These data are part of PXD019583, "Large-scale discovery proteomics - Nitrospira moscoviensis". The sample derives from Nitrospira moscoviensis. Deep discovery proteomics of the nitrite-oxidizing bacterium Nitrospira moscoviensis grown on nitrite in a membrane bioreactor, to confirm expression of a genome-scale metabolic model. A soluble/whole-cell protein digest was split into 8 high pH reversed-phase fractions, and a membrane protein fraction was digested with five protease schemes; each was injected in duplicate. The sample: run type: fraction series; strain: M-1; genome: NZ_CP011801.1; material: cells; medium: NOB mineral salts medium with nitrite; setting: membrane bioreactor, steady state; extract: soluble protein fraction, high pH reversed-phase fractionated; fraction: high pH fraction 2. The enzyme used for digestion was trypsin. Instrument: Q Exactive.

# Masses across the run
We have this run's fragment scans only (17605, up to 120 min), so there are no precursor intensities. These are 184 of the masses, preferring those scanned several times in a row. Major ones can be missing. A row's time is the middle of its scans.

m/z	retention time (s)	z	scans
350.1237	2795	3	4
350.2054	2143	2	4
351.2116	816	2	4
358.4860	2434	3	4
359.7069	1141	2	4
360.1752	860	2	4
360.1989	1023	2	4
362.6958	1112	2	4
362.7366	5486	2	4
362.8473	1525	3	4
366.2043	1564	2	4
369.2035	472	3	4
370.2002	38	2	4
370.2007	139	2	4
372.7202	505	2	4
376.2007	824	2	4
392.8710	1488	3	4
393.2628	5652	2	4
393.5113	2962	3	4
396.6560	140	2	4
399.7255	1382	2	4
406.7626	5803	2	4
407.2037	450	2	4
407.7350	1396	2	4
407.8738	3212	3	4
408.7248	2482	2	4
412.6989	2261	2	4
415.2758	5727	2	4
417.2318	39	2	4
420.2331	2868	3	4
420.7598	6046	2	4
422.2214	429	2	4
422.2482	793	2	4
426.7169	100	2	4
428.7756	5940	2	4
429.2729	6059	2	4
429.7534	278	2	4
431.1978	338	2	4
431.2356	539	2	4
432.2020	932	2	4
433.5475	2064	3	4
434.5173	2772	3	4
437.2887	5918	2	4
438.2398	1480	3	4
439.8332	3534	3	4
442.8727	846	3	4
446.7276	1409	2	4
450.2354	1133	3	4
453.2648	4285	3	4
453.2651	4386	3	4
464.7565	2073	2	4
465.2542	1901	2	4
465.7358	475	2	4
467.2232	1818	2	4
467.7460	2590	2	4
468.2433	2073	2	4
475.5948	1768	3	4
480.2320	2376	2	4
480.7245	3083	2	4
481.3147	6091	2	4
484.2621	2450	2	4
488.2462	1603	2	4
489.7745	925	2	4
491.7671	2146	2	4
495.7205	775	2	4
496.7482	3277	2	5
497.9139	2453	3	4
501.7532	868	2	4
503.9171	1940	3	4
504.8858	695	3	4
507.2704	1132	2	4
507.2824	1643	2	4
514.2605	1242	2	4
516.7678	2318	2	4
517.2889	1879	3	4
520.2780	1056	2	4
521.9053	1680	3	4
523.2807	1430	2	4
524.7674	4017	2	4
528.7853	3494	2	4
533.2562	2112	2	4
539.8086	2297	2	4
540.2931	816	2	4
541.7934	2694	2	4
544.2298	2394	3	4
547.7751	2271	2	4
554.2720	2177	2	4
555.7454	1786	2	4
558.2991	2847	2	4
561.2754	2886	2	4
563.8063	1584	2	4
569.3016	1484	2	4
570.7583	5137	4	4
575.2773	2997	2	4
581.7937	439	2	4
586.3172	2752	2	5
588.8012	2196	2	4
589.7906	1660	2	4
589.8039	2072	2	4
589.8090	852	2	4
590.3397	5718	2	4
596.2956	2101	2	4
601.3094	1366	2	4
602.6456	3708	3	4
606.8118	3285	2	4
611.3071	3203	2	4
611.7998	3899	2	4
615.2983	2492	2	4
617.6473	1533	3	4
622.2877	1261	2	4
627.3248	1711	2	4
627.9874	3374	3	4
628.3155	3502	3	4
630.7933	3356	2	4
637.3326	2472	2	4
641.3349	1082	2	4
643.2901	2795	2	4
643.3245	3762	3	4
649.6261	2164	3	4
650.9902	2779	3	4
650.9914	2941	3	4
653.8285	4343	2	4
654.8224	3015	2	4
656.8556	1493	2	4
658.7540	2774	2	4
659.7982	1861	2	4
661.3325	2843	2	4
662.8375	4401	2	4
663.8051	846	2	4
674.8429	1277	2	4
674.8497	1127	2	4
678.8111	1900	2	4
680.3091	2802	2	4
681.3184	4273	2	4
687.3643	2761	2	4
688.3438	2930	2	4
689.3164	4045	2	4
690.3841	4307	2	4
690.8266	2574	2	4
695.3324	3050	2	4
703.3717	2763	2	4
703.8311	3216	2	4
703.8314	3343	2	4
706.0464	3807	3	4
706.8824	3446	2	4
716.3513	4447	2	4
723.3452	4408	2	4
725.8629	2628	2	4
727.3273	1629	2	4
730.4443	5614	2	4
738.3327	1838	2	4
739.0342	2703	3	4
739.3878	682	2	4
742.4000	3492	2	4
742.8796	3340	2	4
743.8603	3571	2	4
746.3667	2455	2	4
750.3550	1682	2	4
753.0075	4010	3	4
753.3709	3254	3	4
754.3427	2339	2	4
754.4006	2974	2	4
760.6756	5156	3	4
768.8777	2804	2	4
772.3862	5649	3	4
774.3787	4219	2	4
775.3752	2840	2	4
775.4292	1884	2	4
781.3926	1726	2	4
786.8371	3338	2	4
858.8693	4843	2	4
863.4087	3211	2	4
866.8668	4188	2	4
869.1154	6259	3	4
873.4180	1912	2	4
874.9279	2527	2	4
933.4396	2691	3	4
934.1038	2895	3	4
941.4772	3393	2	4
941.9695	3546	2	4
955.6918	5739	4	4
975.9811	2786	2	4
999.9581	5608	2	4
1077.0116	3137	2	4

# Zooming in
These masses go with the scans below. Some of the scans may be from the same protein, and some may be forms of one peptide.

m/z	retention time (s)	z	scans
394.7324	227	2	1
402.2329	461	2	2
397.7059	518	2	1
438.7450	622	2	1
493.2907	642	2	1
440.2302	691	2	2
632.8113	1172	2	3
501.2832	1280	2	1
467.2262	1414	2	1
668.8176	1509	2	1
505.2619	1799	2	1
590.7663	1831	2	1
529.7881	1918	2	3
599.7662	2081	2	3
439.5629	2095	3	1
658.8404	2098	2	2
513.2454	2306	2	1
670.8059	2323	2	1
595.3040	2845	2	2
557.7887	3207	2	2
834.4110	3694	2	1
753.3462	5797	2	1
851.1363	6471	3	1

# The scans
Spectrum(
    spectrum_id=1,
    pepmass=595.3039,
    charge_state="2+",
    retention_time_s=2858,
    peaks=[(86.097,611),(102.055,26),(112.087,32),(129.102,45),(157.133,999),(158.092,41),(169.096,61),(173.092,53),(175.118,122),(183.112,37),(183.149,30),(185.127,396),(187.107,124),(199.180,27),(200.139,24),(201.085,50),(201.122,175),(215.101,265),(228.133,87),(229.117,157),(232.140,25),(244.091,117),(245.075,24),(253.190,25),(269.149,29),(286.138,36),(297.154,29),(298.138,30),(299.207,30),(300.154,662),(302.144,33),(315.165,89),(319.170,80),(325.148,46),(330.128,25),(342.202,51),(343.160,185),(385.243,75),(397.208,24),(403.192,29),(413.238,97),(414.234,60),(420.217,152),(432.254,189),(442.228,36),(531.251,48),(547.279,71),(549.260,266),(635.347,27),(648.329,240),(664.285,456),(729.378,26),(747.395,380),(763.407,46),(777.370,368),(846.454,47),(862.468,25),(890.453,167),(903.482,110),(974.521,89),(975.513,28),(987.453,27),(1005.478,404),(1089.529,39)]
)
Candidate sequences:
#1 AIDLIDETGSR	99%
Fragment annotation:
* 175.118 = y1 +R
* 319.170 = y3 +GS
* 420.217 = y4 +T
* 549.260 = y5 +E
* 664.285 = y6 +D
* 777.370 = y7 +I
* 890.453 = y8 +L
* 1005.478 = y9 +D
* 185.127 = b2 +AI
* 300.154 = b3 +D
* 413.238 = b4 +L
* 158.092 = y1-NH3
* 302.144 = y3-NH3
* 403.192 = y4-NH3
* 531.251 = y5-H2O
* 157.133 = a2
* 385.243 = a4
* 201.122 = internal ID-CO
* 229.117 = internal ID
* 245.075 = internal DE
* 342.202 = internal IDL
* 86.097 = immonium L/I
* 102.055 = immonium E
* 112.087 = immonium R-NH3
Likely also present: VDAGVVTDLSGR [z=2] - b2 215.101, y2 232.140, b3 286.138, b4 343.160, y4 432.254, b5 442.228, y5 547.279, y6 648.329, y7 747.395, y9 903.482, y10 974.521

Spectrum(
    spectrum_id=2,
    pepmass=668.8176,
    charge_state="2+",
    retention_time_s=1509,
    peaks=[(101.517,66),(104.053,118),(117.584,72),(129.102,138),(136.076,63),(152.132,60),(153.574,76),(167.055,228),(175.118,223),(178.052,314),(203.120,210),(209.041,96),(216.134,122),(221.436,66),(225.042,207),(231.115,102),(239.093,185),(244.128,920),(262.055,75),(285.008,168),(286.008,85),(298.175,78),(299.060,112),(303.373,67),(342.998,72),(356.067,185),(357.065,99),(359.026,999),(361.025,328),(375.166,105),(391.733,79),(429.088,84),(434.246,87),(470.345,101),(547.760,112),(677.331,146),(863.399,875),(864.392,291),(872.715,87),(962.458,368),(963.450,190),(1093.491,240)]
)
Candidate sequences:
#1 SGVMVGENEMKR	90%
Fragment annotation:
* 175.118 = y1 +R
* 434.246 = y3 +MK
* 677.331 = y5 +NE
* 863.399 = y7 +GE
* 962.458 = y8 +V
* 1093.491 = y9 +M
* 244.128 = b3 +SGV
* 375.166 = b4 +M
* 216.134 = a3
* 104.053 = immonium M

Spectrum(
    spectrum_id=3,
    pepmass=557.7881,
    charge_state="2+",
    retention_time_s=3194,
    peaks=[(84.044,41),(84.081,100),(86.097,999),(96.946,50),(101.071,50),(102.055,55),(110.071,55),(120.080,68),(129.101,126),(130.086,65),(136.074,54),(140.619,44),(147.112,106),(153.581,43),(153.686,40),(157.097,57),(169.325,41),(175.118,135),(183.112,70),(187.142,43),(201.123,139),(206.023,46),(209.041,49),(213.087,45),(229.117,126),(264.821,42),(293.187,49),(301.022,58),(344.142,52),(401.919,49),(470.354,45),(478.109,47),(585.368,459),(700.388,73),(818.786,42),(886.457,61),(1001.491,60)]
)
Candidate sequences:
#1 IDDADPLSLR	99%
Fragment annotation:
* 175.118 = y1 +R
* 585.368 = y5
* 293.187 = y5^2+
* 700.388 = y6 +D
* 886.457 = y8 +DA
* 1001.491 = y9 +D
* 229.117 = b2 +ID
* 344.142 = b3 +D
* 201.123 = a2
* 213.087 = internal DP
* 86.097 = immonium L/I

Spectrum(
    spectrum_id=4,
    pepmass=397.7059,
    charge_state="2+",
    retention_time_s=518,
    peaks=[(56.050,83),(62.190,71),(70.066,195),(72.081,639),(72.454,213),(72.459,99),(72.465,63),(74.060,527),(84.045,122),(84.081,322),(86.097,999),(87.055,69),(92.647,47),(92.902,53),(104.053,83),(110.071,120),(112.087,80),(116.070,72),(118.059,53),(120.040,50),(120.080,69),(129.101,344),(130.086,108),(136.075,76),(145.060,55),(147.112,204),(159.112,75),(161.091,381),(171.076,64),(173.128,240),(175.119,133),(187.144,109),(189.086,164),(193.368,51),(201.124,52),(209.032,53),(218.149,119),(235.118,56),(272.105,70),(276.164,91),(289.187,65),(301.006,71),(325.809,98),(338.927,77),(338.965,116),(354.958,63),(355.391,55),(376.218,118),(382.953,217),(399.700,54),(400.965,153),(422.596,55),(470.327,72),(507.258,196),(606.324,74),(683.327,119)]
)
Candidate sequences:
#1 TSVMSAAK	99%
Fragment annotation:
* 147.112 = y1 +K
* 218.149 = y2 +A
* 289.187 = y3 +A
* 376.218 = y4 +S
* 507.258 = y5 +M
* 606.324 = y6 +V
* 189.086 = b2 +TS
* 129.101 = y1-H2O
* 130.086 = y1-NH3
* 201.124 = y2-NH3
* 171.076 = b2-H2O
* 74.060 = a1
* 161.091 = a2
* 72.081 = immonium V
* 84.081 = immonium K-NH3
* 104.053 = immonium M

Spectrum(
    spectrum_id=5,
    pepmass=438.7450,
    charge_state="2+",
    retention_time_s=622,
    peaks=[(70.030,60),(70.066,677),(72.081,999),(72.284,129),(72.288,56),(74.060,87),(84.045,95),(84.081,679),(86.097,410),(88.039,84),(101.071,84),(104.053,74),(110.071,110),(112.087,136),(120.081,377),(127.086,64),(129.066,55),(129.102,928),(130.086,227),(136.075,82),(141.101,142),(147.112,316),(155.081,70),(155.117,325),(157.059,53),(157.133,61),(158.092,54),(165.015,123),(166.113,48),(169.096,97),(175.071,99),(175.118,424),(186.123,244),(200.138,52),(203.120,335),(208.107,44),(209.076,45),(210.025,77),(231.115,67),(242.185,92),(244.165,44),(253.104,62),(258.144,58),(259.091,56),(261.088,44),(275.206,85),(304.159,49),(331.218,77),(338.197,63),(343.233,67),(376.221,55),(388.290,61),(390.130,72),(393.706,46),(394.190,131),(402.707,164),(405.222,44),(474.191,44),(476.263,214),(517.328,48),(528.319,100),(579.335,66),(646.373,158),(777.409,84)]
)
Candidate sequences:
#1 VMEELKK	99%
Fragment annotation:
* 147.112 = y1 +K
* 275.206 = y2 +K
* 388.290 = y3 +L
* 517.328 = y4 +E
* 646.373 = y5 +E
* 777.409 = y6 +M
* 231.115 = b2 +VM
* 129.102 = y1-H2O
* 130.086 = y1-NH3
* 203.120 = a2
* 390.130 = internal MEE
* 72.081 = immonium V
* 84.045 = immonium E-H2O
* 84.081 = immonium K-NH3
* 86.097 = immonium L/I
* 104.053 = immonium M

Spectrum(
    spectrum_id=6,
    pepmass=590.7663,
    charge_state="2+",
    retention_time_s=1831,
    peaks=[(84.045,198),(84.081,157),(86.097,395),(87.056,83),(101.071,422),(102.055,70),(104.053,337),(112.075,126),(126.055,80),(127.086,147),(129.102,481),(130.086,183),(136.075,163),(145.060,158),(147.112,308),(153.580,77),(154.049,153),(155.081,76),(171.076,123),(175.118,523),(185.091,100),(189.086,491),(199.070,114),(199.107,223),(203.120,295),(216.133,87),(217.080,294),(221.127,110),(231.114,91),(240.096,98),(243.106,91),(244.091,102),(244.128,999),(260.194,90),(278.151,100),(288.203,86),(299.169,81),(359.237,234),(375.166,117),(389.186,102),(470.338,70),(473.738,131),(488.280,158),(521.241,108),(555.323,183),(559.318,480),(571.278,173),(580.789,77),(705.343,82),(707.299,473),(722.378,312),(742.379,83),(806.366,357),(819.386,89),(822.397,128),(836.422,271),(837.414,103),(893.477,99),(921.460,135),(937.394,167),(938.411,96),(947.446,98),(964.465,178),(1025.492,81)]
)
Compared with scan 2, the neutral mass is about 156.10 Da lighter. Recurring here: that scan's b3 and b4. Moved by the same mass: that scan's y3 to 278.151 (y2 here), y5 to 521.241 (y4 here), y7 to 707.299 (y6 here), y8 to 806.366 (y7 here).
Candidate sequences:
#1 SGVMVGENEMK	99%
Fragment annotation:
* 147.112 = y1 +K
* 278.151 = y2 +M
* 521.241 = y4 +NE
* 707.299 = y6 +GE
* 806.366 = y7 +V
* 145.060 = b2 +SG
* 244.128 = b3 +V
* 375.166 = b4 +M
* 129.102 = y1-H2O
* 130.086 = y1-NH3
* 389.186 = y3-H2O
* 216.133 = a3
* 84.045 = immonium E-H2O
* 84.081 = immonium K-NH3
* 87.056 = immonium N
* 102.055 = immonium E
* 104.053 = immonium M
Likely also present: SEQNYAEAIR [z=2] - y1 175.118, b2 217.080, y2 288.203, y3 359.237, y4 488.280, y5 559.318, y6 722.378, y7 836.422

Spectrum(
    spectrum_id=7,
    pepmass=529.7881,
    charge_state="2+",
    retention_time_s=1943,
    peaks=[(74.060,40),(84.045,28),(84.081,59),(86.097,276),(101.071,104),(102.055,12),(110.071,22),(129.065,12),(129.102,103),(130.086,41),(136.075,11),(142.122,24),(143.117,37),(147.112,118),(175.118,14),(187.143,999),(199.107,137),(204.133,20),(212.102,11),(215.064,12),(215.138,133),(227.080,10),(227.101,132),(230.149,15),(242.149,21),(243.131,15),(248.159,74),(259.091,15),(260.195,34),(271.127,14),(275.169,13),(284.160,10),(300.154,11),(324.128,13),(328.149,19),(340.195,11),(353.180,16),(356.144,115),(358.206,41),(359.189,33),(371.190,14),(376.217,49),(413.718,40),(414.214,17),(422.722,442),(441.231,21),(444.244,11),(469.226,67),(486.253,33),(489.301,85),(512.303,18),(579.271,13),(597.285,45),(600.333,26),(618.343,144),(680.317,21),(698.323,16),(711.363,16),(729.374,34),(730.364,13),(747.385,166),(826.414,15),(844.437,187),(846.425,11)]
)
Candidate sequences:
#1 TLPEELQTK	99%
Fragment annotation:
* 147.112 = y1 +K
* 248.159 = y2 +T
* 376.217 = y3 +Q
* 489.301 = y4 +L
* 618.343 = y5 +E
* 747.385 = y6 +E
* 844.437 = y7 +P
* 422.722 = y7^2+
* 215.138 = b2 +TL
* 441.231 = b4 +PE
* 129.102 = y1-H2O
* 130.086 = y1-NH3
* 230.149 = y2-H2O
* 358.206 = y3-H2O
* 359.189 = y3-NH3
* 600.333 = y5-H2O
* 729.374 = y6-H2O
* 730.364 = y6-NH3
* 413.718 = y7-H2O^2+
* 74.060 = a1
* 187.143 = a2
* 199.107 = internal PE-CO
* 227.101 = internal PE
* 242.149 = internal LQ
* 243.131 = internal EL
* 259.091 = internal EE
* 353.180 = internal ELQ-H2O
* 356.144 = internal PEE
* 371.190 = internal ELQ
* 469.226 = internal LPEE
* 597.285 = internal PEELQ
* 84.045 = immonium E-H2O
* 84.081 = immonium K-NH3
* 86.097 = immonium L/I
* 101.071 = immonium Q
* 102.055 = immonium E

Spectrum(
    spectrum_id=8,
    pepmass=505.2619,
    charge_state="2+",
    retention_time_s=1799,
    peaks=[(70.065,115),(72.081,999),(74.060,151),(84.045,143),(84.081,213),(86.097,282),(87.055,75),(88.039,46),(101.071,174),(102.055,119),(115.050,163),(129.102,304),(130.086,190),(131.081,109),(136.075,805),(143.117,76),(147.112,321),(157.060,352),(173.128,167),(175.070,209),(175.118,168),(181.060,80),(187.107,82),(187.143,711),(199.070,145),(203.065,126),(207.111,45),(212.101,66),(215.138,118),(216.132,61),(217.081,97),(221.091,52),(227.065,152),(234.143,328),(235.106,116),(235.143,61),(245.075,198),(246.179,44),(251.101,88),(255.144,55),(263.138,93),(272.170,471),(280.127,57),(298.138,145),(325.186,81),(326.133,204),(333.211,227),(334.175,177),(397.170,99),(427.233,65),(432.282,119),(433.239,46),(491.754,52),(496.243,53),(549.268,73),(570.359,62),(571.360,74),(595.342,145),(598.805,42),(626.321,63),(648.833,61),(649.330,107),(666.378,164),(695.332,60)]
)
Candidate sequences:
#1 EDVAYVVSK	99%
Fragment annotation:
* 147.112 = y1 +K
* 234.143 = y2 +S
* 333.211 = y3 +V
* 432.282 = y4 +V
* 595.342 = y5 +Y
* 666.378 = y6 +A
* 245.075 = b2 +ED
* 129.102 = y1-H2O
* 130.086 = y1-NH3
* 216.132 = y2-H2O
* 227.065 = b2-H2O
* 326.133 = b3-H2O
* 397.170 = b4-H2O
* 102.055 = a1
* 217.081 = a2
* 187.107 = internal VS
* 207.111 = internal AY-CO
* 235.106 = internal AY
* 235.143 = internal YV-CO
* 263.138 = internal YV
* 334.175 = internal VAY
* 433.239 = internal VAYV
* 72.081 = immonium V
* 84.045 = immonium E-H2O
* 84.081 = immonium K-NH3
* 88.039 = immonium D
* 136.075 = immonium Y

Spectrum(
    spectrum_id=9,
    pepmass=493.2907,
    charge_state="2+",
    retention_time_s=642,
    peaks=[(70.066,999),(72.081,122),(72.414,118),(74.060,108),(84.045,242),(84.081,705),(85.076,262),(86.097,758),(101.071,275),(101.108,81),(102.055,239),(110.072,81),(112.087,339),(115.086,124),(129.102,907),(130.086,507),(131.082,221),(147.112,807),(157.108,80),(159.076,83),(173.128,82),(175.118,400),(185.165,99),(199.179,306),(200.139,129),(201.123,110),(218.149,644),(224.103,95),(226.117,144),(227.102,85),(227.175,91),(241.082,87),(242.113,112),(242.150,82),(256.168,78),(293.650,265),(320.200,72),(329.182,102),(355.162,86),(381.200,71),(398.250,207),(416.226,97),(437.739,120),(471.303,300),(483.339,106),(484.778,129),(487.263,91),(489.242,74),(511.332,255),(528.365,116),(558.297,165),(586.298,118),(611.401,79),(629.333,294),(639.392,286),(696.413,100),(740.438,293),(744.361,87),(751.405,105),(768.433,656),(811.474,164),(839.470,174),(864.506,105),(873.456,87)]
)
Candidate sequences:
#1 RLQLQEAK	99%
Fragment annotation:
* 147.112 = y1 +K
* 218.149 = y2 +A
* 398.250 = b3 +RLQ
* 511.332 = b4 +L
* 256.168 = b4^2+
* 639.392 = b5 +Q
* 320.200 = b5^2+
* 768.433 = b6 +E
* 839.470 = b7 +A
* 129.102 = y1-H2O
* 130.086 = y1-NH3
* 200.139 = y2-H2O
* 201.123 = y2-NH3
* 329.182 = y3-H2O
* 751.405 = b6-NH3
* 483.339 = a4
* 740.438 = a6
* 811.474 = a7
* 484.778 = prec-NH3^2+
* 84.045 = immonium E-H2O
* 84.081 = immonium K-NH3
* 86.097 = immonium L/I
* 101.071 = immonium Q
* 101.108 = immonium K
* 102.055 = immonium E
* 112.087 = immonium R-NH3
Likely also present: GTTVAAAGPSR [z=2] - b2 159.076, y1 175.118, y4 416.226, y5 487.263, y6 558.297, y7 629.333

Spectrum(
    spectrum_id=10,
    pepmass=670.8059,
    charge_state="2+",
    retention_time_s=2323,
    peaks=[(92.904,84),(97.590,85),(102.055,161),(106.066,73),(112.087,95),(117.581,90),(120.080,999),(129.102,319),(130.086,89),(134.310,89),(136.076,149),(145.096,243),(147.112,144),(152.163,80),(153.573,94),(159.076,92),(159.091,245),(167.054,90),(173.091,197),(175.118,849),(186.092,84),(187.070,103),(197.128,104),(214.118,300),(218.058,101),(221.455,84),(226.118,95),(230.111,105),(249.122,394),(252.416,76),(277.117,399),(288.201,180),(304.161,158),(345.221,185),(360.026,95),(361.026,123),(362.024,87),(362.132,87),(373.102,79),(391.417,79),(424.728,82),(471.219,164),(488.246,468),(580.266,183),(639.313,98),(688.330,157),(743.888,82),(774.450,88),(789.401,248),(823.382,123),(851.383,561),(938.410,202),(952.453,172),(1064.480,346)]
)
Candidate sequences:
#1 FEGGVYAEPTDR	90%
Fragment annotation:
* 175.118 = y1 +R
* 488.246 = y4 +PTD
* 688.330 = y6 +AE
* 851.383 = y7 +Y
* 1064.480 = y10 +GGV
* 277.117 = b2 +FE
* 471.219 = y4-NH3
* 249.122 = a2
* 159.076 = internal EG-CO
* 187.070 = internal EG
* 214.118 = internal GGV
* 102.055 = immonium E
* 112.087 = immonium R-NH3
* 120.080 = immonium F
* 136.076 = immonium Y

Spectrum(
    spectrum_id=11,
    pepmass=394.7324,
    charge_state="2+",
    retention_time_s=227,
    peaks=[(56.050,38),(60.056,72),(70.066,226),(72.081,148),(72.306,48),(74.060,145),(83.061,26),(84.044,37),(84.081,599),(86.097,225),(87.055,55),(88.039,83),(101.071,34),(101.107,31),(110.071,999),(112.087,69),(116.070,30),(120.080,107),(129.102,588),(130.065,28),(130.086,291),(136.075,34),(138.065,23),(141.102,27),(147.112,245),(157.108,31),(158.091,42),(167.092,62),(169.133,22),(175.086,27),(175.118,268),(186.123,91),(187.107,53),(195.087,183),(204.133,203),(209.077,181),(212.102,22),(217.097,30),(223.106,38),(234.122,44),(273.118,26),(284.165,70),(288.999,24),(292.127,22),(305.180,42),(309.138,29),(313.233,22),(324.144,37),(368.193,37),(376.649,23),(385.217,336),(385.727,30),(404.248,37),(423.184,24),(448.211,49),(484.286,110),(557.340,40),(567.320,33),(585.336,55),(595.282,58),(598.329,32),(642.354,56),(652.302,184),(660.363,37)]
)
Candidate sequences:
#1 RLDVTGK	99%
Fragment annotation:
* 147.112 = y1 +K
* 204.133 = y2 +G
* 305.180 = y3 +T
* 404.248 = y4 +V
* 385.217 = b3 +RLD
* 484.286 = b4 +V
* 585.336 = b5 +T
* 642.354 = b6 +G
* 129.102 = y1-H2O
* 130.086 = y1-NH3
* 186.123 = y2-H2O
* 187.107 = y2-NH3
* 368.193 = b3-NH3
* 567.320 = b5-H2O
* 284.165 = b5-H2O^2+
* 557.340 = a5
* 385.727 = prec-H2O^2+
* 72.081 = immonium V
* 74.060 = immonium T
* 84.081 = immonium K-NH3
* 86.097 = immonium L/I
* 88.039 = immonium D
* 101.107 = immonium K
* 112.087 = immonium R-NH3

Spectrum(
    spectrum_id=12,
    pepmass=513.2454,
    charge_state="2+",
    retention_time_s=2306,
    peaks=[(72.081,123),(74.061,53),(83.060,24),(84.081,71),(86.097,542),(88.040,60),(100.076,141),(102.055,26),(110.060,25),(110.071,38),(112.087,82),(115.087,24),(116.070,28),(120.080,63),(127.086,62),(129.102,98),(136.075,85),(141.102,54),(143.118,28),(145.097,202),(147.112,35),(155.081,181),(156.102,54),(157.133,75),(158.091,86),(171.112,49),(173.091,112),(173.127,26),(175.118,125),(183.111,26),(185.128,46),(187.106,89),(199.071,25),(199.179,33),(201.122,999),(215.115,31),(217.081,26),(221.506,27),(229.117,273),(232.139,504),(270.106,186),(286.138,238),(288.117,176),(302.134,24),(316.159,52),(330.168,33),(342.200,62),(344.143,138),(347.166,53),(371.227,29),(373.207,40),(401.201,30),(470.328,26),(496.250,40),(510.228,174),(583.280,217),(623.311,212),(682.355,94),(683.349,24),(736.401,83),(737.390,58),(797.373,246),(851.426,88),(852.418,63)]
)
Candidate sequences:
#1 DIDVSYTGR	99%
Fragment annotation:
* 175.118 = y1 +R
* 232.139 = y2 +G
* 496.250 = y4 +YT
* 583.280 = y5 +S
* 797.373 = y7 +DV
* 229.117 = b2 +DI
* 344.143 = b3 +D
* 158.091 = y1-NH3
* 215.115 = y2-NH3
* 316.159 = y3-NH3
* 88.040 = a1
* 201.122 = a2
* 187.106 = internal VS
* 302.134 = internal DVS
* 72.081 = immonium V
* 74.061 = immonium T
* 86.097 = immonium L/I
* 112.087 = immonium R-NH3
* 136.075 = immonium Y
Likely also present: ATDLLYDGR [z=2] - b2 173.091, b3 288.117, y3 347.166, b4 401.201, y4 510.228, y5 623.311, y7 851.426

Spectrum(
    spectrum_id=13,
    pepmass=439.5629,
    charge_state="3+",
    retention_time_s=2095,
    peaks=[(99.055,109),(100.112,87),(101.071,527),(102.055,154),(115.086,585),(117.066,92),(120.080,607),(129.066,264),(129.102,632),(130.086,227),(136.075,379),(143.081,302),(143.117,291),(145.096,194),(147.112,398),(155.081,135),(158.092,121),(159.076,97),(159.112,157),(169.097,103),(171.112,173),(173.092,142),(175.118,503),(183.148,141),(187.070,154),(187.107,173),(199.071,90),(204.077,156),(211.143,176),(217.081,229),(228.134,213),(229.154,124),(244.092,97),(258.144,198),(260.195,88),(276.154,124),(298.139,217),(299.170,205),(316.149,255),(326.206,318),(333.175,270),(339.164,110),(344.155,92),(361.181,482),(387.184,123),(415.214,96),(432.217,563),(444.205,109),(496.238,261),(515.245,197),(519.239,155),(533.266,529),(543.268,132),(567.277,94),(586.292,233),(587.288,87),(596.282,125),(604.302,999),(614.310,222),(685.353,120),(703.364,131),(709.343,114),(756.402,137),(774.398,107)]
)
Candidate sequences:
#1 VSEVQAVATAGER	99%
Fragment annotation:
* 175.118 = y1 +R
* 361.181 = y3 +GE
* 432.217 = y4 +A
* 533.266 = y5 +T
* 604.302 = y6 +A
* 703.364 = y7 +V
* 774.398 = y8 +A
* 187.107 = b2 +VS
* 316.149 = b3 +E
* 415.214 = b4 +V
* 543.268 = b5 +Q
* 614.310 = b6 +A
* 158.092 = y1-NH3
* 344.155 = y3-NH3
* 515.245 = y5-H2O
* 586.292 = y6-H2O
* 685.353 = y7-H2O
* 756.402 = y8-H2O
* 169.097 = b2-H2O
* 298.139 = b3-H2O
* 159.112 = a2
* 299.170 = internal VQA
* 444.205 = internal SEVQ
* 101.071 = immonium Q
* 102.055 = immonium E

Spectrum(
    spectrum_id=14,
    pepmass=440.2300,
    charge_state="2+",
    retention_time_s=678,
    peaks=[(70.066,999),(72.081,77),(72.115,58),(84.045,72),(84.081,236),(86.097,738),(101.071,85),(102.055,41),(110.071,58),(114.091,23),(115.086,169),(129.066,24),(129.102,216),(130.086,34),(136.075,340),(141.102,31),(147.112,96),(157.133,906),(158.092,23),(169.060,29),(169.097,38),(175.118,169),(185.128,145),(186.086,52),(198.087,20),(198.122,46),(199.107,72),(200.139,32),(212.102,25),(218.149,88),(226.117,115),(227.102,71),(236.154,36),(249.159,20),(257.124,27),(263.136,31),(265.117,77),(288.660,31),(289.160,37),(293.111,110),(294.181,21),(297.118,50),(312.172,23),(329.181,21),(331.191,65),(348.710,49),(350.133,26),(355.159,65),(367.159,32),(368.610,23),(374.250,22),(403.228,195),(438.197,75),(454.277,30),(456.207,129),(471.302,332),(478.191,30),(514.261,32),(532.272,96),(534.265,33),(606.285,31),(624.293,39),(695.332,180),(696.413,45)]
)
Candidate sequences:
#1 AIYEGQAK	99%
Fragment annotation:
* 147.112 = y1 +K
* 218.149 = y2 +A
* 403.228 = y4 +GQ
* 532.272 = y5 +E
* 695.332 = y6 +Y
* 185.128 = b2 +AI
* 129.102 = y1-H2O
* 130.086 = y1-NH3
* 200.139 = y2-H2O
* 329.181 = y3-NH3
* 514.261 = y5-H2O
* 157.133 = a2
* 158.092 = internal GQ-CO
* 186.086 = internal GQ
* 257.124 = internal GQA
* 265.117 = internal YE-CO
* 293.111 = internal YE
* 350.133 = internal YEG
* 478.191 = internal YEGQ
* 84.045 = immonium E-H2O
* 84.081 = immonium K-NH3
* 86.097 = immonium L/I
* 101.071 = immonium Q
* 102.055 = immonium E
* 136.075 = immonium Y

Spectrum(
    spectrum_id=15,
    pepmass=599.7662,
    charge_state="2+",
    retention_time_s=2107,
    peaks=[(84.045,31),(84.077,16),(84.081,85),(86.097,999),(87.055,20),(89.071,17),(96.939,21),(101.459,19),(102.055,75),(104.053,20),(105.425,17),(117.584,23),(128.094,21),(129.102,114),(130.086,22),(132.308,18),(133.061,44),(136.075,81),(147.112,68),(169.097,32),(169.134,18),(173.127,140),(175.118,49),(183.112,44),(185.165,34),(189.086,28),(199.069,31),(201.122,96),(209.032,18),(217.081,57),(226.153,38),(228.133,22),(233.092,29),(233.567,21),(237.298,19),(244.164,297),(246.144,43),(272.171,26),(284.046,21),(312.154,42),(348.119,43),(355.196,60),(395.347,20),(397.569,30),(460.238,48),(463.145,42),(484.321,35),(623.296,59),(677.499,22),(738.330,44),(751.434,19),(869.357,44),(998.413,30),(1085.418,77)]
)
Candidate sequences:
#1 ISEMDYSEPK	99%
Fragment annotation:
* 147.112 = y1 +K
* 244.164 = y2 +P
* 460.238 = y4 +SE
* 623.296 = y5 +Y
* 312.154 = y5^2+
* 738.330 = y6 +D
* 998.413 = y8 +EM
* 201.122 = b2 +IS
* 129.102 = y1-H2O
* 130.086 = y1-NH3
* 226.153 = y2-H2O
* 355.196 = y3-H2O
* 183.112 = b2-H2O
* 173.127 = a2
* 189.086 = internal SE-CO
* 199.069 = internal SE-H2O
* 217.081 = internal SE
* 348.119 = internal SEM
* 463.145 = internal SEMD
* 84.045 = immonium E-H2O
* 84.081 = immonium K-NH3
* 86.097 = immonium L/I
* 102.055 = immonium E
* 104.053 = immonium M
* 136.075 = immonium Y

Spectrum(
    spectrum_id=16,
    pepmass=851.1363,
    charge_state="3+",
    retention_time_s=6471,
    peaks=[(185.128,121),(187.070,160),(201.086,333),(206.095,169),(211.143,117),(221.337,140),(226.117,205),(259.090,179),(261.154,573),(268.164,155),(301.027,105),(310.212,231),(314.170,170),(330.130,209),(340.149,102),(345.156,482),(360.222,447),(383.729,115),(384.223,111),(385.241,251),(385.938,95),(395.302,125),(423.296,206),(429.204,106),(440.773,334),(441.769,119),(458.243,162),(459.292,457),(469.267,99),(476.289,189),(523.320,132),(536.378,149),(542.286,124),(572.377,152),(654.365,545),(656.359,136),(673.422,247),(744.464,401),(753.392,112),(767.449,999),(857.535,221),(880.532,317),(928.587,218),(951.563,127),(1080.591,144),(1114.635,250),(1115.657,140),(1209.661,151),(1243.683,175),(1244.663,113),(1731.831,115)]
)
Candidate sequences: not identified

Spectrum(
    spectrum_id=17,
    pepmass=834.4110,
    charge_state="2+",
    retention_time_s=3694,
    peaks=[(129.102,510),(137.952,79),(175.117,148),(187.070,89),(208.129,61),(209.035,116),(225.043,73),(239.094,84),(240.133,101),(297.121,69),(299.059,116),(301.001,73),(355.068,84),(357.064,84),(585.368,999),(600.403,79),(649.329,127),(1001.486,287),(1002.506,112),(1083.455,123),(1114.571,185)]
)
Relative to scan 3, this peptide measures about 553.25 Da heavier. Shared peaks include that scan's y1, y5 and y9.
Candidate sequences:
#1 [Gln->pyro-Glu]-QQGEKIDDADPLSLR	90%
Fragment annotation:
* 175.117 = y1 +R
* 585.368 = y5
* 1001.486 = y9
* 1114.571 = y10 +I
* 297.121 = b3 +[Gln->pyro-Glu]-QQG
* 1083.455 = b10
* 649.329 = b6-H2O
* 187.070 = internal GE

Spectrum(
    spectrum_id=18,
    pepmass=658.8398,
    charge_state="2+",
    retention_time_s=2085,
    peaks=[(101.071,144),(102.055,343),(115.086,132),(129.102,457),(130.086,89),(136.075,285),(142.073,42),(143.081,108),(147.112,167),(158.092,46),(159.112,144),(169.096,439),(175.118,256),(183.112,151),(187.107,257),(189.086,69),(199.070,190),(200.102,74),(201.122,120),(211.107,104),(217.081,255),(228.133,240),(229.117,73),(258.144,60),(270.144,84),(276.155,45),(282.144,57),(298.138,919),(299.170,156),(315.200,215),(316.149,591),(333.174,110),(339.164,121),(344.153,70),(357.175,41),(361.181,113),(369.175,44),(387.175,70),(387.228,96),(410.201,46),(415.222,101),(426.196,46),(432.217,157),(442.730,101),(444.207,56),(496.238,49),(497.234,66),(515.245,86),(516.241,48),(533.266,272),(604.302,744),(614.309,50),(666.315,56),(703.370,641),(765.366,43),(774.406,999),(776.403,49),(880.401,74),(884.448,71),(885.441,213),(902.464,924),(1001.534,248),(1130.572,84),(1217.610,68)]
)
Same neutral mass as scan 13, at another charge and at about the same time. Recurring here: that scan's b6, y1, y3, y4, y5, y6, y7 and y8.
Candidate sequences:
#1 VSEVQAVATAGER	99%
Fragment annotation:
* 175.118 = y1 +R
* 361.181 = y3 +GE
* 432.217 = y4 +A
* 533.266 = y5 +T
* 604.302 = y6 +A
* 703.370 = y7 +V
* 774.406 = y8 +A
* 902.464 = y9 +Q
* 1001.534 = y10 +V
* 1130.572 = y11 +E
* 1217.610 = y12 +S
* 187.107 = b2 +VS
* 316.149 = b3 +E
* 614.309 = b6 +VQA
* 158.092 = y1-NH3
* 344.153 = y3-NH3
* 516.241 = y5-NH3
* 884.448 = y9-H2O
* 885.441 = y9-NH3
* 442.730 = y9-H2O^2+
* 169.096 = b2-H2O
* 298.138 = b3-H2O
* 159.112 = a2
* 189.086 = internal SE-CO
* 199.070 = internal SE-H2O
* 200.102 = internal QA
* 201.122 = internal EV-CO
* 211.107 = internal EV-H2O
* 217.081 = internal SE
* 228.133 = internal VQ
* 229.117 = internal EV
* 299.170 = internal VQA
* 339.164 = internal EVQ-H2O
* 357.175 = internal EVQ
* 444.207 = internal SEVQ
* 101.071 = immonium Q
* 102.055 = immonium E

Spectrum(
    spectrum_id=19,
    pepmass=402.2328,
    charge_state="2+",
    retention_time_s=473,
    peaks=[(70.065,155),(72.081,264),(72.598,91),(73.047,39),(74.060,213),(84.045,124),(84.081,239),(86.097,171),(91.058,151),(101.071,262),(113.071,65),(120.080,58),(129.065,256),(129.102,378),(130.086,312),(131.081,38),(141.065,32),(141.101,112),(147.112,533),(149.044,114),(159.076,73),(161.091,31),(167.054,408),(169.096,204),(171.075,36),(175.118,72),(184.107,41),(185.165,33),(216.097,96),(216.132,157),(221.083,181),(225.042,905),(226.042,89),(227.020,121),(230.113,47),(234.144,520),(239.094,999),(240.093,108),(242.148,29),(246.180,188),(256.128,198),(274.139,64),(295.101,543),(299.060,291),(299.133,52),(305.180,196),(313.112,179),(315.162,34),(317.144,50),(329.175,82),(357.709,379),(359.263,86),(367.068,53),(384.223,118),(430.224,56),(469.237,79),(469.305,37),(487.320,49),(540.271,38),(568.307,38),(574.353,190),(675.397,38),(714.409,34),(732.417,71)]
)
Candidate sequences:
#1 AGTSQLVK	99%
Fragment annotation:
* 147.112 = y1 +K
* 246.180 = y2 +V
* 359.263 = y3 +L
* 487.320 = y4 +Q
* 574.353 = y5 +S
* 675.397 = y6 +T
* 732.417 = y7 +G
* 129.065 = b2 +AG
* 230.113 = b3 +T
* 317.144 = b4 +S
* 129.102 = y1-H2O
* 130.086 = y1-NH3
* 714.409 = y7-H2O
* 357.709 = y7-H2O^2+
* 299.133 = b4-H2O
* 540.271 = b6-H2O
* 101.071 = a2
* 430.224 = internal TSQL
* 72.081 = immonium V
* 74.060 = immonium T
* 84.045 = immonium Q-NH3
* 84.081 = immonium K-NH3
* 86.097 = immonium L/I

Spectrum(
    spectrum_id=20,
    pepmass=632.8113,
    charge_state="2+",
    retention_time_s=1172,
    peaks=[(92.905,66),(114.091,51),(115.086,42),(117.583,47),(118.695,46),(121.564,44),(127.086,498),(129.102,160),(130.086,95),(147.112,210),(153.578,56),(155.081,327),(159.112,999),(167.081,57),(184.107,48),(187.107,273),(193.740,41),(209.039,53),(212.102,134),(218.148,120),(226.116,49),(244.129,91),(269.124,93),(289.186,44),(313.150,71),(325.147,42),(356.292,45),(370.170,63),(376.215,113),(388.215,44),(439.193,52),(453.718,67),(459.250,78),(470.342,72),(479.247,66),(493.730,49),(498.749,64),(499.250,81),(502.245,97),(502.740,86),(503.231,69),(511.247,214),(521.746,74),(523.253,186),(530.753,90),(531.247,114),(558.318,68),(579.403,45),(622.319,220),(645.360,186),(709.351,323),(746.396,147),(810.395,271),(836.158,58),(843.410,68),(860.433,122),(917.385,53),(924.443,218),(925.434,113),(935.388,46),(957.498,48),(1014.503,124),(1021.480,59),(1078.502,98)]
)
Compared with scan 4, the neutral mass is about 470.21 Da heavier. The peaks in common include that scan's y1, y2, y3 and y4.
Candidate sequences:
#1 SVGPNTSVM[Oxidation]SAAK	99%
Fragment annotation:
* 147.112 = y1 +K
* 218.148 = y2 +A
* 289.186 = y3 +A
* 376.215 = y4 +S
* 523.253 = y5 +M[Oxidation]
* 622.319 = y6 +V
* 709.351 = y7 +S
* 810.395 = y8 +T
* 924.443 = y9 +N
* 1021.480 = y10 +P
* 511.247 = y10^2+
* 1078.502 = y11 +G
* 187.107 = b2 +SV
* 244.129 = b3 +G
* 129.102 = y1-H2O
* 130.086 = y1-NH3
* 459.250 = y5-CH4SO
* 558.318 = y6-CH4SO
* 746.396 = y8-CH4SO
* 453.718 = y9-H2O^2+
* 957.498 = y10-CH4SO
* 479.247 = y10-CH4SO^2+
* 502.245 = y10-H2O^2+
* 502.740 = y10-NH3^2+
* 530.753 = y11-H2O^2+
* 531.247 = y11-NH3^2+
* 226.116 = b3-H2O
* 159.112 = a2
* 127.086 = internal GP-CO
* 155.081 = internal GP
* 184.107 = internal PN-CO
* 212.102 = internal PN
* 269.124 = internal GPN
* 313.150 = internal PNT
* 370.170 = internal GPNT
* 499.250 = internal PNTSV

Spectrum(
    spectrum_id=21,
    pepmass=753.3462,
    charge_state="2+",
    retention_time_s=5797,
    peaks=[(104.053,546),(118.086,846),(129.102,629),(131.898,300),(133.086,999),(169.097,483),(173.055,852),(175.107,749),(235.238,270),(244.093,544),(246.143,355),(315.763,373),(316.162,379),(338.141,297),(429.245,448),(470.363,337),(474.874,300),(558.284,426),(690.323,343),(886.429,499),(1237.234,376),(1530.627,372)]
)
Candidate sequences:
#1 DGAPAFIEQEAMAGV	90%
Fragment annotation:
* 118.086 = y1 +V
* 175.107 = y2 +G
* 246.143 = y3 +A
* 173.055 = b2 +DG
* 244.093 = b3 +A
* 104.053 = immonium M

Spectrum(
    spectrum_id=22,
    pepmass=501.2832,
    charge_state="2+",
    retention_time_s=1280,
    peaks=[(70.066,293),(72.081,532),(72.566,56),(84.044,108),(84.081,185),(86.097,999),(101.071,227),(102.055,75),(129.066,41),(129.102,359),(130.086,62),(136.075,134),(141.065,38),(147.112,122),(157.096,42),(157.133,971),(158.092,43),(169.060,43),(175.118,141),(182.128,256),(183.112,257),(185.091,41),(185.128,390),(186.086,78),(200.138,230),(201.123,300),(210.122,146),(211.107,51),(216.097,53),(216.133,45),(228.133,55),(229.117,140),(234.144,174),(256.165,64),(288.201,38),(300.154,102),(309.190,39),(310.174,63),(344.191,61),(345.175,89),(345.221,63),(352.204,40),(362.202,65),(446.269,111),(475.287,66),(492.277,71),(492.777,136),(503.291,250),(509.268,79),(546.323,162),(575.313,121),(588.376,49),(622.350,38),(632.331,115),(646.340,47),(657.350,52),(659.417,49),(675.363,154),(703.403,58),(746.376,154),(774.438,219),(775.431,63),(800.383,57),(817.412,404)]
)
Candidate sequences:
#1 QVVEALQSK	99%
Fragment annotation:
* 147.112 = y1 +K
* 234.144 = y2 +S
* 362.202 = y3 +Q
* 475.287 = y4 +L
* 546.323 = y5 +A
* 675.363 = y6 +E
* 774.438 = y7 +V
* 228.133 = b2 +QV
* 129.102 = y1-H2O
* 130.086 = y1-NH3
* 216.133 = y2-H2O
* 344.191 = y3-H2O
* 345.175 = y3-NH3
* 657.350 = y6-H2O
* 210.122 = b2-H2O
* 211.107 = b2-NH3
* 309.190 = b3-H2O
* 310.174 = b3-NH3
* 509.268 = b5-H2O
* 622.350 = b6-H2O
* 101.071 = a1
* 200.138 = a2
* 492.277 = prec-H2O^2+
* 157.133 = internal AL-CO
* 185.128 = internal AL
* 201.123 = internal VE-CO
* 216.097 = internal QS
* 229.117 = internal VE
* 300.154 = internal VEA
* 72.081 = immonium V
* 84.044 = immonium E-H2O
* 84.081 = immonium K-NH3
* 86.097 = immonium L/I
* 102.055 = immonium E

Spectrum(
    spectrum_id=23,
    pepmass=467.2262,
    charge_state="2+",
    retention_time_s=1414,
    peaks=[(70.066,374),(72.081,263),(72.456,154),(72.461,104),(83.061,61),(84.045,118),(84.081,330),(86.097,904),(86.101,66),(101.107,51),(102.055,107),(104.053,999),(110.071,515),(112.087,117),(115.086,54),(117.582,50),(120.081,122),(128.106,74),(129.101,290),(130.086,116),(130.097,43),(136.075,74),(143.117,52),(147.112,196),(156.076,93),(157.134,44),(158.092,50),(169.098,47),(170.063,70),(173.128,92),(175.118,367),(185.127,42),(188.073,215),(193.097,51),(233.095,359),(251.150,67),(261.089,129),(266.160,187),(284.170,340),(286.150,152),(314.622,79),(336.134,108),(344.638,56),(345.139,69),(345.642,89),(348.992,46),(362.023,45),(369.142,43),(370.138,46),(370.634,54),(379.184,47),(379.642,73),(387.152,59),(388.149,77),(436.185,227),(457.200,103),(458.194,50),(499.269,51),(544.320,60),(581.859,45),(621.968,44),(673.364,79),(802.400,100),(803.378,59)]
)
Candidate sequences:
#1 MEEFLHK	99%
Fragment annotation:
* 147.112 = y1 +K
* 284.170 = y2 +H
* 544.320 = y4 +FL
* 673.364 = y5 +E
* 802.400 = y6 +E
* 261.089 = b2 +ME
* 129.101 = y1-H2O
* 130.086 = y1-NH3
* 266.160 = y2-H2O
* 233.095 = a2
* 251.150 = internal LH
* 84.045 = immonium E-H2O
* 84.081 = immonium K-NH3
* 86.097 = immonium L/I
* 101.107 = immonium K
* 102.055 = immonium E
* 104.053 = immonium M
* 110.071 = immonium H
* 120.081 = immonium F

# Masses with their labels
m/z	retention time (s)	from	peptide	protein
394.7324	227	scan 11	RLDVTGK	Spore protein YkvP/CgeB glycosyl transferase-like domain-containing protein (A0A0K2GGE9)
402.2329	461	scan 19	AGTSQLVK	tsf
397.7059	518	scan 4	TSVMSAAK	CBS domain-containing protein (A0A0K2GB32)
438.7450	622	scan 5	VMEELKK	Putative Peptidylprolyl isomerase (A0A0K2GJ80)
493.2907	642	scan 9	RLQLQEAK	Putative Peptidylprolyl isomerase (A0A0K2GJ80)
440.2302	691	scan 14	AIYEGQAK	tsf
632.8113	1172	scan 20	SVGPNTSVM[Oxidation]SAAK	CBS domain-containing protein (A0A0K2GB32)
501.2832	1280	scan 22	QVVEALQSK	DUF1015 domain-containing protein (A0A0K2GH05)
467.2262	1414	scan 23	MEEFLHK	clpC
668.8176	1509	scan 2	SGVMVGENEMKR	Putative Peptidylprolyl isomerase (A0A0K2GJ80)
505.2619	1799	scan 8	EDVAYVVSK	clpC
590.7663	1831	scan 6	SGVMVGENEMK	Putative Peptidylprolyl isomerase (A0A0K2GJ80)
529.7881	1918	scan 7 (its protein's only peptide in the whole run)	TLPEELQTK	Uncharacterized protein (A0A0K2GDA6) (rests on one peptide)
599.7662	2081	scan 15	ISEMDYSEPK	CBS domain-containing protein (A0A0K2GB32)
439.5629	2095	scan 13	VSEVQAVATAGER	DUF1015 domain-containing protein (A0A0K2GH05)
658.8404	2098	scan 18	VSEVQAVATAGER	DUF1015 domain-containing protein (A0A0K2GH05)
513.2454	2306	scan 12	DIDVSYTGR	Spore protein YkvP/CgeB glycosyl transferase-like domain-containing protein (A0A0K2GGE9)
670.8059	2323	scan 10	FEGGVYAEPTDR	Spore protein YkvP/CgeB glycosyl transferase-like domain-containing protein (A0A0K2GGE9)
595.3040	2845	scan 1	AIDLIDETGSR	clpC
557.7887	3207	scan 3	IDDADPLSLR	Putative Peptidylprolyl isomerase (A0A0K2GJ80)
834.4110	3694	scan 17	[Gln->pyro-Glu]-QQGEKIDDADPLSLR	Putative Peptidylprolyl isomerase (A0A0K2GJ80)
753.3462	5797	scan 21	DGAPAFIEQEAMAGV	clpC
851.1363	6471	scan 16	unknown	-

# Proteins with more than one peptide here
- Scans 1, 8, 21 and 23: 4 peptides of Negative regulator of genetic competence ClpC/MecB (clpC, A0A0K2GD33). These scans cover residues 388-398, 471-479, 499-505 and 794-808 of its 808 residues.
- Scans 2, 3, 5, 6, 9 and 17: 6 peptides of Putative Peptidylprolyl isomerase (NITMOv2_4629, A0A0K2GJ80). These scans cover residues 99-106, 126-140, 158-169 and 209-215 of its 325 residues.
- Scans 4, 15 and 20: 3 peptides of CBS domain-containing protein (NITMOv2_1735, A0A0K2GB32). These scans cover residues 15-27 and 131-140 of its 144 residues.
- Scans 10, 11 and 12: 3 peptides of Spore protein YkvP/CgeB glycosyl transferase-like domain-containing protein (NITMOv2_3517, A0A0K2GGE9). These scans cover residues 177-185, 191-197 and 206-217 of its 362 residues.
- Scans 13, 18 and 22: 2 peptides of DUF1015 domain-containing protein (NITMOv2_3738, A0A0K2GH05). These scans cover residues 205-213 and 405-417 of its 440 residues.
- Scans 14 and 19: 2 peptides of Elongation factor Ts (tsf, A0A0K2GC36). These scans cover residues 2-9 and 124-131 of its 198 residues.